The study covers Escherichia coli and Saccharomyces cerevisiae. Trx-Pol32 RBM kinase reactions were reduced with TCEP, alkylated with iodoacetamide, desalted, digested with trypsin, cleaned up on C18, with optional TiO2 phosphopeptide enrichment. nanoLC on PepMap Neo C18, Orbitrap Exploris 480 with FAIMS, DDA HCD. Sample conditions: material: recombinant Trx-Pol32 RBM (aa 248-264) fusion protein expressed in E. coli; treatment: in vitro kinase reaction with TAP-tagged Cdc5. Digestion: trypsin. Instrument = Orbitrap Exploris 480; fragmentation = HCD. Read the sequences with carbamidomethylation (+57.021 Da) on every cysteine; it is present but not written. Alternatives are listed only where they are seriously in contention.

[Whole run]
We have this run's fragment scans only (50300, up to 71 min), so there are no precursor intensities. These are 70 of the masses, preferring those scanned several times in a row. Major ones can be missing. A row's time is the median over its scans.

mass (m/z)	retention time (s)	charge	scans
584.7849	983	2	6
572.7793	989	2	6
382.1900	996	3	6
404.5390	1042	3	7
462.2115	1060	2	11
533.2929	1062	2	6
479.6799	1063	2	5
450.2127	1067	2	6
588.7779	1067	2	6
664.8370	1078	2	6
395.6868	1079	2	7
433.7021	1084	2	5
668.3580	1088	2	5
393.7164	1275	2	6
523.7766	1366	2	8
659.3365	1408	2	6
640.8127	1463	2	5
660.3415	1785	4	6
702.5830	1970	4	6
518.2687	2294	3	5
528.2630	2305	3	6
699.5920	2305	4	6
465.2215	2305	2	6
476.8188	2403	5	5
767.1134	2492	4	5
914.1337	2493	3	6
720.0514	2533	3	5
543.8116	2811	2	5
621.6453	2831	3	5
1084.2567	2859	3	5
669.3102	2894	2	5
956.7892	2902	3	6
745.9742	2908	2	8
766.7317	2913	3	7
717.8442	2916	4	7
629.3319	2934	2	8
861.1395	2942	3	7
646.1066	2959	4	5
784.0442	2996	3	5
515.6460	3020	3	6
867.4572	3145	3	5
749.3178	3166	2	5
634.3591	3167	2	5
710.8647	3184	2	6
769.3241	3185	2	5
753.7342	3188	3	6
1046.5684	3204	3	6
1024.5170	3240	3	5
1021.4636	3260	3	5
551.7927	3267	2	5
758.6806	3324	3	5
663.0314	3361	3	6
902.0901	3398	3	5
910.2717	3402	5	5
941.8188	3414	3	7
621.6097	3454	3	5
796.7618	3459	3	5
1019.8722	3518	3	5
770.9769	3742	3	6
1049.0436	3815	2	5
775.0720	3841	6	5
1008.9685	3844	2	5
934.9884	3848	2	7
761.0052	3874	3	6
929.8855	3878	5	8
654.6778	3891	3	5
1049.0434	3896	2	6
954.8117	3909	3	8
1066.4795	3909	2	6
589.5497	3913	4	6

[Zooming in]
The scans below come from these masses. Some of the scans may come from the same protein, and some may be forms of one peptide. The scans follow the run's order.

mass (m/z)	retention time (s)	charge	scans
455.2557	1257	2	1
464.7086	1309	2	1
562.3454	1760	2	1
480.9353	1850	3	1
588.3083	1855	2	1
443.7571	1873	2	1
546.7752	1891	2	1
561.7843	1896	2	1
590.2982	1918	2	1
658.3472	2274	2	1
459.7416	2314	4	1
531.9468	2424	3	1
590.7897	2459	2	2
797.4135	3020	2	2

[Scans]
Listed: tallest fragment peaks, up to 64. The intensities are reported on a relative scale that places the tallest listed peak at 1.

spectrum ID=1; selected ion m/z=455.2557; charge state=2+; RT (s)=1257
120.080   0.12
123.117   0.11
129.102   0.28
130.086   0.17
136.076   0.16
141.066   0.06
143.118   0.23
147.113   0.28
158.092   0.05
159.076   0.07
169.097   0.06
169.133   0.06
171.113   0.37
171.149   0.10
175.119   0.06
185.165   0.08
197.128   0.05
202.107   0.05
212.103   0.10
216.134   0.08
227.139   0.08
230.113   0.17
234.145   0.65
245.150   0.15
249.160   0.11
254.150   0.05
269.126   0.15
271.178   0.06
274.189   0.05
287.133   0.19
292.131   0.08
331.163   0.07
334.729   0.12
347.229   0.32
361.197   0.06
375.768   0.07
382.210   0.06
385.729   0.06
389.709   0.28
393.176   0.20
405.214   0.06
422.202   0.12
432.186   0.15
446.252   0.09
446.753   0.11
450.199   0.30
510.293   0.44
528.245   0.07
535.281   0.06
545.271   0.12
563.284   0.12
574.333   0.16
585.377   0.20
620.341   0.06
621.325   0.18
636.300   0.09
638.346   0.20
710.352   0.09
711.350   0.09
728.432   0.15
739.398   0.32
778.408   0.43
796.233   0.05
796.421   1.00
Explained peaks: 147.113 (y1 +K), 234.145 (y2 +S), 347.229 (y3 +I), 510.293 (y4 +Y), 638.346 (y5 +Q), 739.398 (y6 +T), 796.421 (y7 +G), 171.113 (b2 +LG), 563.284 (b5 +TQY), 129.102 (y1-H2O), 130.086 (y1-NH3), 216.134 (y2-H2O), 620.341 (y5-H2O), 621.325 (y5-NH3), 361.197 (y6-H2O++), 778.408 (y7-H2O), 389.709 (y7-H2O++), 254.150 (b3-H2O), 382.210 (b4-H2O), 545.271 (b5-H2O), 143.118 (a2), 446.252 (precursor-H2O++), 141.066 (int. GT-H2O), 159.076 (int. GT), 212.103 (int. TQ-H2O), 230.113 (int. TQ), 269.126 (int. GTQ-H2O), 287.133 (int. GTQ), 292.131 (int. QY), 393.176 (int. TQY), 405.214 (int. QYI), 450.199 (int. GTQY), 136.076 (Y immonium)
Best hit: LGTQYISK
Certainty: almost certain, 99%
From: Multidrug efflux pump subunit AcrA (acrA, P0AE07)

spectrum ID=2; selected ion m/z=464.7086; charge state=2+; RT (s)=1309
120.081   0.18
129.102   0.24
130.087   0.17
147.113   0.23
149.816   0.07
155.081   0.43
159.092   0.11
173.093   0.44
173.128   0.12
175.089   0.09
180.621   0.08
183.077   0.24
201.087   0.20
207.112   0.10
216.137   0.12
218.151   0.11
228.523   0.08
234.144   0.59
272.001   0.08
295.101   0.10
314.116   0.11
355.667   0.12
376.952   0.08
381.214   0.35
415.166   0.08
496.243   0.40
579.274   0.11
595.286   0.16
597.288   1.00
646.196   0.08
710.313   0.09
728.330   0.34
Explained peaks: 147.113 (y1 +K), 234.144 (y2 +S), 381.214 (y3 +F), 496.243 (y4 +D), 597.288 (y5 +T), 728.330 (y6 +M), 201.087 (b2 +EA), 129.102 (y1-H2O), 130.087 (y1-NH3), 216.137 (y2-H2O), 579.274 (y5-H2O), 710.313 (y6-H2O), 355.667 (y6-H2O++), 183.077 (b2-H2O), 314.116 (b3-H2O), 415.166 (b4-H2O), 173.093 (a2), 120.081 (F immonium)
Best hit: EAMTDFSK
Certainty: almost certain, 99%
From: ATP-dependent RNA helicase DeaD (deaD, Q8XA87)

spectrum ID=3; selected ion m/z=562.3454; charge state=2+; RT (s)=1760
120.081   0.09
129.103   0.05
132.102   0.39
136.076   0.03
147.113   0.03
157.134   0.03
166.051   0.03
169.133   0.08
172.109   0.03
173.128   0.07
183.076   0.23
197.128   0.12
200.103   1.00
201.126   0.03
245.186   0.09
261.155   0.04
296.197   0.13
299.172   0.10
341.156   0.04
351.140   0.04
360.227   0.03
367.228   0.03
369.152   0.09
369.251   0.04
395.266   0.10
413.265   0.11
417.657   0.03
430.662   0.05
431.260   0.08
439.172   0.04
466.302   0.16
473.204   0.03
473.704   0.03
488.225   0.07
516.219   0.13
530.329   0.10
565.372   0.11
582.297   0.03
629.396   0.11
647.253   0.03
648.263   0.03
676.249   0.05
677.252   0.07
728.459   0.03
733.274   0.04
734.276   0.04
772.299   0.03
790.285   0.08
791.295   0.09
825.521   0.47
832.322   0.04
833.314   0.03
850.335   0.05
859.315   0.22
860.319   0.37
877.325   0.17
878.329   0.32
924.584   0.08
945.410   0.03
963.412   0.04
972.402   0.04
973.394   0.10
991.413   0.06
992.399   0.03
Explained peaks: 147.113 (y1 +K), 261.155 (y2 +N), 360.227 (y3 +V), 431.260 (y4 +A), 530.329 (y5 +V), 629.396 (y6 +V), 728.459 (y7 +V), 825.521 (y8 +P), 413.265 (y8++), 924.584 (y9 +V), 200.103 (b2 +AQ), 299.172 (b3 +V), 129.103 (y1-H2O), 183.076 (b2-NH3), 172.109 (a2), 296.197 (int. VPV), 369.251 (int. VVVA), 395.266 (int. VPVV), 466.302 (int. PVVVA), 565.372 (int. PVVVAV)
Best hit: AQVPVVVAVNK
Certainty: almost certain, 99%
From: Translation initiation factor IF-2 (infB, P0A706)

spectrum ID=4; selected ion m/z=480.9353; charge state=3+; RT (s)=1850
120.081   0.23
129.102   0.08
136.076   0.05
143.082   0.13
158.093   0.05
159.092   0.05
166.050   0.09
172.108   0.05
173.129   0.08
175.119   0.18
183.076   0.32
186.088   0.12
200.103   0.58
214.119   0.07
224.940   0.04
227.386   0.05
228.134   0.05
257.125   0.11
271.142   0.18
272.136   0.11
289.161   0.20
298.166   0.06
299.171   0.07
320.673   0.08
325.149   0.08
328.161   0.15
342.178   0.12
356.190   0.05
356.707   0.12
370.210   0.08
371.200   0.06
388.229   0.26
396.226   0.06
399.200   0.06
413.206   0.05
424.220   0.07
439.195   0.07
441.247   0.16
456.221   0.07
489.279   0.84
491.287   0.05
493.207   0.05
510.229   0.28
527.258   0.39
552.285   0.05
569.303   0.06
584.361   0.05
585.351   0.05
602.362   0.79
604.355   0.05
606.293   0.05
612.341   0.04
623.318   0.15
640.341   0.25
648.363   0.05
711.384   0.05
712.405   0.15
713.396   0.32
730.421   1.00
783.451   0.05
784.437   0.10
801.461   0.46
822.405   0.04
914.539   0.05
Explained peaks: 175.119 (y1 +R), 289.161 (y2 +N), 388.229 (y3 +V), 489.279 (y4 +T), 602.362 (y5 +L), 730.421 (y6 +Q), 801.461 (y7 +A), 914.539 (y8 +I), 200.103 (b2 +AQ), 271.142 (b3 +A), 342.178 (b4 +A), 527.258 (b6 +AN), 640.341 (b7 +I), 711.384 (b8 +A), 158.093 (y1-NH3), 272.136 (y2-NH3), 371.200 (y3-NH3), 712.405 (y6-H2O), 713.396 (y6-NH3), 356.707 (y6-H2O++), 783.451 (y7-H2O), 784.437 (y7-NH3), 612.341 (y12-H2O++), 183.076 (b2-NH3), 325.149 (b4-NH3), 510.229 (b6-NH3), 623.318 (b7-NH3), 822.405 (b9-NH3), 172.108 (a2), 143.082 (int. AA), 186.088 (int. AN), 214.119 (int. VN), 228.134 (int. NI), 257.125 (int. AAN), 299.171 (int. ANI), 328.161 (int. AAAN), 370.210 (int. AANI)
Best hit: AQAAANIAQLTVNR
Certainty: almost certain, 99%
From: Multidrug efflux pump subunit AcrA (acrA, P0AE07)

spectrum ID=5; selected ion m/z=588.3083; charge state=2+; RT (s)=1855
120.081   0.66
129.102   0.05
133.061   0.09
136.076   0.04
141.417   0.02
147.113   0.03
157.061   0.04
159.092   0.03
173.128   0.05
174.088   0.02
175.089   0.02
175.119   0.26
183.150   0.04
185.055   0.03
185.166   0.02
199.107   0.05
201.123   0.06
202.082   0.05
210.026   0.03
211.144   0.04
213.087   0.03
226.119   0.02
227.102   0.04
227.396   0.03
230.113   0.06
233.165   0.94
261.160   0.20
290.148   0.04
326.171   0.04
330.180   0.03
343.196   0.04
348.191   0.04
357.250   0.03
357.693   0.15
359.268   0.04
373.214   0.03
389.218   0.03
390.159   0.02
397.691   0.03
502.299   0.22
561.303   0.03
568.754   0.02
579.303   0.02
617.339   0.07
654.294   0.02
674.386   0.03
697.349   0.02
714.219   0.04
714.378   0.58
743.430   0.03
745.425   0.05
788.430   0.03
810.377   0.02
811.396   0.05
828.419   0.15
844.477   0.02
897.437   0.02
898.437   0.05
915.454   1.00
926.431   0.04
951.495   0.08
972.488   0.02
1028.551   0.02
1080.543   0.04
Explained peaks: 175.119 (y1 +R), 290.148 (y2 +D), 389.218 (y3 +V), 502.299 (y4 +L), 714.378 (y6 +PD), 357.693 (y6++), 828.419 (y7 +N), 915.454 (y8 +S), 261.160 (b2 +FI), 348.191 (b3 +S), 697.349 (y6-NH3), 811.396 (y7-NH3), 897.437 (y8-H2O), 330.180 (b3-H2O), 233.165 (a2), 579.303 (precursor-H2O++), 173.128 (int. IS-CO), 174.088 (int. SN-CO), 201.123 (int. IS), 202.082 (int. SN), 213.087 (int. PD), 326.171 (int. PDL), 120.081 (F immonium)
Best hit: FISNPDLVDR
Certainty: almost certain, 99%
From: NADPH dehydrogenase 2 (OYE2, Q03558, Saccharomyces cerevisiae)

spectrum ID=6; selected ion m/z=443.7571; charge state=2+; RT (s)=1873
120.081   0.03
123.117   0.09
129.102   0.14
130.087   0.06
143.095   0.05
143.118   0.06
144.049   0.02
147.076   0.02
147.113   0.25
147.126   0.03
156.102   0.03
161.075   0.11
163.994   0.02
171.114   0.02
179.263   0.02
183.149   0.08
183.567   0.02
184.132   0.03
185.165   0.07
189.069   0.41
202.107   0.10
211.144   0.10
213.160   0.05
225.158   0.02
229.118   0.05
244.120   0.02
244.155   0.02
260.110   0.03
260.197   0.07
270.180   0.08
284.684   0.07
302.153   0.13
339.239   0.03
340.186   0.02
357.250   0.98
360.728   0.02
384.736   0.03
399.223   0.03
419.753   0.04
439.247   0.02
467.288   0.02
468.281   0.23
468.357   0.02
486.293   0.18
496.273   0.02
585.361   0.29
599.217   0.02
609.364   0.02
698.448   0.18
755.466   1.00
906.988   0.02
Explained peaks: 147.113 (y1 +K), 260.197 (y2 +L), 357.250 (y3 +P), 486.293 (y4 +E), 585.361 (y5 +V), 698.448 (y6 +L), 755.466 (y7 +G), 189.069 (b2 +MG), 302.153 (b3 +L), 129.102 (y1-H2O), 130.087 (y1-NH3), 339.239 (y3-H2O), 468.281 (y4-H2O), 161.075 (a2), 143.118 (int. GL-CO), 171.114 (int. GL), 183.149 (int. PL-CO), 185.165 (int. LV-CO), 211.144 (int. PL), 213.160 (int. LV), 229.118 (int. VE), 270.180 (int. GLV), 340.186 (int. EPL), 399.223 (int. GLVE)
Best hit: MGLVEPLK
Certainty: almost certain, 99%
From: GMP synthase [glutamine-hydrolyzing] (guaA, P64295)

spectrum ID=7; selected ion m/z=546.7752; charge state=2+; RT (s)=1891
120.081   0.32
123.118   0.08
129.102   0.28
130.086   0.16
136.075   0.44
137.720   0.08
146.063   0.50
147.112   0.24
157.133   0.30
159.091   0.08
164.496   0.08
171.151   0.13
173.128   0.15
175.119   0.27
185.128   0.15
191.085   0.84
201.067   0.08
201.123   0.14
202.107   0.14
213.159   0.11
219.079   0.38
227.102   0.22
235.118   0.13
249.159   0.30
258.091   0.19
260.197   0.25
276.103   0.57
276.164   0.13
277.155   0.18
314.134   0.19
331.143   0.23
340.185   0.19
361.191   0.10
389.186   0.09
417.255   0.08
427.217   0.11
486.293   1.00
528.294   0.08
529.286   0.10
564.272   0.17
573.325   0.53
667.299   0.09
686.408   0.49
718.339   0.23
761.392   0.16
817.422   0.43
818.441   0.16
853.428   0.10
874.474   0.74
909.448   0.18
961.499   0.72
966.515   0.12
Explained peaks: 147.112 (y1 +K), 260.197 (y2 +L), 486.293 (y4 +PE), 573.325 (y5 +S), 686.408 (y6 +L), 874.474 (y8 +GM), 961.499 (y9 +S), 219.079 (b2 +MS), 276.103 (b3 +G), 129.102 (y1-H2O), 130.086 (y1-NH3), 201.067 (b2-H2O), 258.091 (b3-H2O), 191.085 (a2), 173.128 (int. LS-CO), 201.123 (int. LS), 227.102 (int. PE), 314.134 (int. SPE), 340.185 (int. PEL), 389.186 (int. SGML), 427.217 (int. LSPE)
Best hit: MSGMLSPELK
Certainty: almost certain, 99%
From: Translation initiation factor IF-2 (infB, P0A706)

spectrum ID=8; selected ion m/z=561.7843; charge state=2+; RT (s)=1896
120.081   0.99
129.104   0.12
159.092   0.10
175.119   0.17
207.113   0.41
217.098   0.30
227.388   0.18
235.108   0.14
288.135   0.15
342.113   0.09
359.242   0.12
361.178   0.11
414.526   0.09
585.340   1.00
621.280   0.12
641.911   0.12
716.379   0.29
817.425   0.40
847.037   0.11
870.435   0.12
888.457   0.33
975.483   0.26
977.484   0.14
Explained peaks: 175.119 (y1 +R), 359.242 (y3 +AI), 585.340 (y5 +PE), 716.379 (y6 +M), 817.425 (y7 +T), 888.457 (y8 +A), 975.483 (y9 +S), 235.108 (b2 +FS), 870.435 (y8-H2O), 217.098 (b2-H2O), 288.135 (b3-H2O), 207.113 (a2), 120.081 (F immonium)
Best hit: FSATMPEAIR
Certainty: almost certain, 99%
From: ATP-dependent RNA helicase DeaD (deaD, Q8XA87)

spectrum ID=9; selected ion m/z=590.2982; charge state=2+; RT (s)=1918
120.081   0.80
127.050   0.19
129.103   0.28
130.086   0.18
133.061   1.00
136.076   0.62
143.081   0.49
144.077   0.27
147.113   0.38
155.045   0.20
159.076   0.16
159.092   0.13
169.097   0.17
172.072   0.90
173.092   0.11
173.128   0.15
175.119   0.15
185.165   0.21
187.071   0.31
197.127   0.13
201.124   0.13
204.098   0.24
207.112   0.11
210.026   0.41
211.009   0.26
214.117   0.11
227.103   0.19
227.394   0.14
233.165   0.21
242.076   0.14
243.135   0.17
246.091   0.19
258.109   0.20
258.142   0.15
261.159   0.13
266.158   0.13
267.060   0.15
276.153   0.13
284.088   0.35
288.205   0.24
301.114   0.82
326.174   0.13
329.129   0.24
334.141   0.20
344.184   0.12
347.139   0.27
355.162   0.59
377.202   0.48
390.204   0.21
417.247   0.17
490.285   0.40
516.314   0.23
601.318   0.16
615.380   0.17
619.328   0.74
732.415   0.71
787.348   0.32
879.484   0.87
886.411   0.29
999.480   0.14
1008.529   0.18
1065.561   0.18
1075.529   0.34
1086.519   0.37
Explained peaks: 147.113 (y1 +K), 276.153 (y2 +E), 377.202 (y3 +T), 490.285 (y4 +I), 619.328 (y5 +E), 732.415 (y6 +I), 879.484 (y7 +F), 1008.529 (y8 +E), 1065.561 (y9 +G), 172.072 (b2 +NG), 301.114 (b3 +E), 129.103 (y1-H2O), 130.086 (y1-NH3), 258.142 (y2-H2O), 601.318 (y5-H2O), 155.045 (b2-NH3), 284.088 (b3-NH3), 144.077 (a2), 159.076 (int. GE-CO), 187.071 (int. GE), 233.165 (int. FI-CO), 243.135 (int. IE), 261.159 (int. FI), 326.174 (int. EIT-H2O), 334.141 (int. GEF), 344.184 (int. EIT), 390.204 (int. EFI), 120.081 (F immonium)
Best hit: NGEFIEITEK
Certainty: almost certain, 99%
From: Alkyl hydroperoxide reductase C (ahpC, P0AE10)

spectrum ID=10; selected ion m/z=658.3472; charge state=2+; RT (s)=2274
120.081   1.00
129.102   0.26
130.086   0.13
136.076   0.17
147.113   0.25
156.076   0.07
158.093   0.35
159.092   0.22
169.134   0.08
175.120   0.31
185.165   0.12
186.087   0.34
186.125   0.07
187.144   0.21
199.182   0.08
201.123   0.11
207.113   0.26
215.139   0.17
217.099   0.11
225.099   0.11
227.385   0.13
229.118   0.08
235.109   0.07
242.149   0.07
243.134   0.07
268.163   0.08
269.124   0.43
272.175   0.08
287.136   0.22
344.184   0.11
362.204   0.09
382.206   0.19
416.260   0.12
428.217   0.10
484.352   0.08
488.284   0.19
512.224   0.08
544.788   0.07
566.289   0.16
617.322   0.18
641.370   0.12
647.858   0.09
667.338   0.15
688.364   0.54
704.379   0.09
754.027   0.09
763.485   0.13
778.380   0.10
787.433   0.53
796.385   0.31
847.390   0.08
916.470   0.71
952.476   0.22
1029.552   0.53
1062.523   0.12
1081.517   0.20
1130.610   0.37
Explained peaks: 175.120 (y1 +R), 488.284 (y4 +ALE), 617.322 (y5 +E), 688.364 (y6 +A), 787.433 (y7 +V), 916.470 (y8 +E), 1029.552 (y9 +L), 1130.610 (y10 +T), 186.087 (b2 +NA), 287.136 (b3 +T), 269.124 (b3-H2O), 382.206 (b4-H2O), 158.093 (a2), 187.144 (int. TL-CO), 201.123 (int. EV-CO), 215.139 (int. TL), 229.118 (int. EV), 243.134 (int. LE), 344.184 (int. TLE)
Best hit: NATLEVAEALER
Certainty: almost certain, 99%
From: ATP-dependent RNA helicase DeaD (deaD, Q8XA87)

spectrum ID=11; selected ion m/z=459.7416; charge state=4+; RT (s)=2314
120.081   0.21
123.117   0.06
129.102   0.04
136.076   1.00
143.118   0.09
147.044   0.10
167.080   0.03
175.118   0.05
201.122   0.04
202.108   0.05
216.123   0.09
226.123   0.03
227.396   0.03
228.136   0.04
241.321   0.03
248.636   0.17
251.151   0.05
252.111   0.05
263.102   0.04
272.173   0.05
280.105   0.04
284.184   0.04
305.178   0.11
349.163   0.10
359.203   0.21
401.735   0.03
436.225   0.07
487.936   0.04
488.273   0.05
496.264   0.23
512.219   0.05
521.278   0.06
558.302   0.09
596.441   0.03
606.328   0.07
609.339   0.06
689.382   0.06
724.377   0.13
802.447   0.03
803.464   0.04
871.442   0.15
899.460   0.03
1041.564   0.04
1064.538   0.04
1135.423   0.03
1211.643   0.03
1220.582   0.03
Explained peaks: 175.118 (y1 +R), 272.173 (y2 +P), 359.203 (y3 +S), 496.264 (y4 +H), 248.636 (y4++), 609.339 (y5 +I), 305.178 (y5++), 724.377 (y6 +D), 871.442 (y7 +F), 436.225 (y7++), 1041.564 (y9 +GL), 521.278 (y9++), 1211.643 (y11 +GL), 606.328 (y11++), 487.936 (y13+++ +HI), 558.302 (y15+++ +PN), 512.219 (b4), 228.136 (int. GLG), 251.151 (int. HI), 252.111 (int. NH), 263.102 (int. FD), 349.163 (int. PNH), 120.081 (F immonium), 136.076 (Y immonium), 488.273 (y13+++ 13C)
Best hit: YPNHIGLGLFDIHSPR
Certainty: highly likely, 90%
From: 5-methyltetrahydropteroyltriglutamate--homocysteine methyltransferase (MET6, P05694, Saccharomyces cerevisiae)

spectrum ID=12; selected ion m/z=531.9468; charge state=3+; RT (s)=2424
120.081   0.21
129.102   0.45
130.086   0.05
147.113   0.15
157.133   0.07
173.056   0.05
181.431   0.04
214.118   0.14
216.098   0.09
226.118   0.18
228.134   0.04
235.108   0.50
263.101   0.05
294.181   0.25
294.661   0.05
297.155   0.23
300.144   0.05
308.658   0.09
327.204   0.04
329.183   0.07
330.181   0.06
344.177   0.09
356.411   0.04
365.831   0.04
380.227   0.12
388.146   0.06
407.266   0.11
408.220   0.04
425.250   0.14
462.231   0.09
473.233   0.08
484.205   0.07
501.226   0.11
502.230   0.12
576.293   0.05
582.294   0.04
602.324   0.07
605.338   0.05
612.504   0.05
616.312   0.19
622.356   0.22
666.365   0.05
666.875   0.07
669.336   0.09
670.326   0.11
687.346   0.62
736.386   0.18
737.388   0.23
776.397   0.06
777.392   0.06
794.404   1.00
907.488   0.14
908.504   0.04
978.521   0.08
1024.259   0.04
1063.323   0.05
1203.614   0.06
Explained peaks: 147.113 (y1 +K), 294.181 (y2 +F), 407.266 (y3 +L), 622.356 (y5 +TN), 737.388 (y6 +D), 794.404 (y7 +G), 907.488 (y8 +L), 978.521 (y9 +A), 602.324 (y11++ +PQ), 666.365 (y12++ +K), 263.101 (b2 +DF), 616.312 (b5 +KPQ), 308.658 (b5++), 687.346 (b6 +A), 344.177 (b6++), 129.102 (y1-H2O), 130.086 (y1-NH3), 776.397 (y7-H2O), 300.144 (b5-NH3++), 669.336 (b6-H2O), 670.326 (b6-NH3), 235.108 (a2), 173.056 (int. GD), 216.098 (int. TN), 226.118 (int. PQ), 228.134 (int. NL), 297.155 (int. PQA), 329.183 (int. TNL), 388.146 (int. GDTN), 425.250 (int. KPQA), 120.081 (F immonium)
Best hit: DFKPQALGDTNLFK
Certainty: almost certain, 99%
From: NADPH dehydrogenase 2 (OYE2, Q03558, Saccharomyces cerevisiae)

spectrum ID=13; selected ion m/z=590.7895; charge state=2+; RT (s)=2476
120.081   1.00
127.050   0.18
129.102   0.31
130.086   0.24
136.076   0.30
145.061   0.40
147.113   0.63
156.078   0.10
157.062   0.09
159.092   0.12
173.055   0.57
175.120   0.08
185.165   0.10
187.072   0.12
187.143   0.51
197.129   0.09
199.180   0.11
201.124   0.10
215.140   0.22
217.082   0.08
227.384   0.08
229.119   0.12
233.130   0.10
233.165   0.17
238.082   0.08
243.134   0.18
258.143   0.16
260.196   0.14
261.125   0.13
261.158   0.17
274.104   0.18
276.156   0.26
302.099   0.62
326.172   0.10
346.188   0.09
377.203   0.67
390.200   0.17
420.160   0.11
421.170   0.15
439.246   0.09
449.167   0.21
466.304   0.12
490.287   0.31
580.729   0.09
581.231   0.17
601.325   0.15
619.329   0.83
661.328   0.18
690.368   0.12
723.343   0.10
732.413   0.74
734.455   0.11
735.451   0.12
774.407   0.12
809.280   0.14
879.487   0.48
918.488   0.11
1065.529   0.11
Relative to scan 9, the neutral mass is about 0.98 Da heavier. Shared peaks include that scan's y1, y2, y3, y4, y5, y6 and y7. Shifted by that mass: that scan's b2 to 173.055, b3 to 302.099.
Explained peaks: 147.113 (y1 +K), 276.156 (y2 +E), 377.203 (y3 +T), 490.287 (y4 +I), 619.329 (y5 +E), 732.413 (y6 +I), 879.487 (y7 +F), 173.055 (b2 +N(deam)G), 302.099 (b3 +E), 449.167 (b4 +F), 129.102 (y1-H2O), 130.086 (y1-NH3), 258.143 (y2-H2O), 601.325 (y5-H2O), 145.061 (a2), 274.104 (a3), 421.170 (a4), 187.072 (int. GE), 187.143 (int. IT-CO), 197.129 (int. IT-H2O), 215.140 (int. IT), 233.165 (int. FI-CO), 243.134 (int. IE), 261.158 (int. FI), 390.200 (int. EFI), 120.081 (F immonium)
Best hit: N(deam)GEFIEITEK
Certainty: almost certain, 99%
From: Alkyl hydroperoxide reductase C (ahpC, P0AE10)

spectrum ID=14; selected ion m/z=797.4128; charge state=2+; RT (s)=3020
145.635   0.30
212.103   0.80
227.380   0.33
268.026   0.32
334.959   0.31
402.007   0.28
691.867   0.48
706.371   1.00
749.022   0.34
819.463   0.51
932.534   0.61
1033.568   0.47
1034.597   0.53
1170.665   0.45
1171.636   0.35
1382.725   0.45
Explained peaks: 706.371 (y6), 819.463 (y7 +L), 932.534 (y8 +L), 1033.568 (y9 +T), 1170.665 (y10 +H), 1382.725 (y12 +PD), 691.867 (y12++), 212.103 (b2 +PN)
Best hit: PNPDHTLLPGMFVR
Certainty: highly likely, 90%
From: Multidrug efflux pump subunit AcrA (acrA, P0AE07)

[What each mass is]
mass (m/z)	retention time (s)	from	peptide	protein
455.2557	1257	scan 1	LGTQYISK	acrA
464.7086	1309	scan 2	EAMTDFSK	deaD
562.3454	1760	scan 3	AQVPVVVAVNK	infB
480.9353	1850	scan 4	AQAAANIAQLTVNR	acrA
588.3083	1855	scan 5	FISNPDLVDR	OYE2
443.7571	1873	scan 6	MGLVEPLK	guaA
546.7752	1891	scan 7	MSGMLSPELK	infB
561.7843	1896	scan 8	FSATMPEAIR	deaD
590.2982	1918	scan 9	NGEFIEITEK	ahpC
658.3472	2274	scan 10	NATLEVAEALER	deaD
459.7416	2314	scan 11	YPNHIGLGLFDIHSPR	MET6
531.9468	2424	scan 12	DFKPQALGDTNLFK	OYE2
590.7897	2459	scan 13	N(deam)GEFIEITEK	ahpC
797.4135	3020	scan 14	PNPDHTLLPGMFVR	acrA

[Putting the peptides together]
- Scans 1, 4 and 14: 3 peptides of Multidrug efflux pump subunit AcrA (acrA, P0AE07). These scans cover residues 115-128, 133-140 and 281-294 of its 397 residues.
- Scans 2, 8 and 10: 3 peptides of ATP-dependent RNA helicase DeaD (deaD, Q8XA87). These scans cover residues 92-99, 186-195 and 256-267 of its 629 residues.
- Scans 3 and 7: 2 peptides of Translation initiation factor IF-2 (infB, P0A706). These scans cover residues 489-499 and 782-791 of its 890 residues.
- Scans 5 and 12: 2 peptides of NADPH dehydrogenase 2 (OYE2, Q03558, Saccharomyces cerevisiae). These scans cover residues 6-19 and 351-360 of its 400 residues.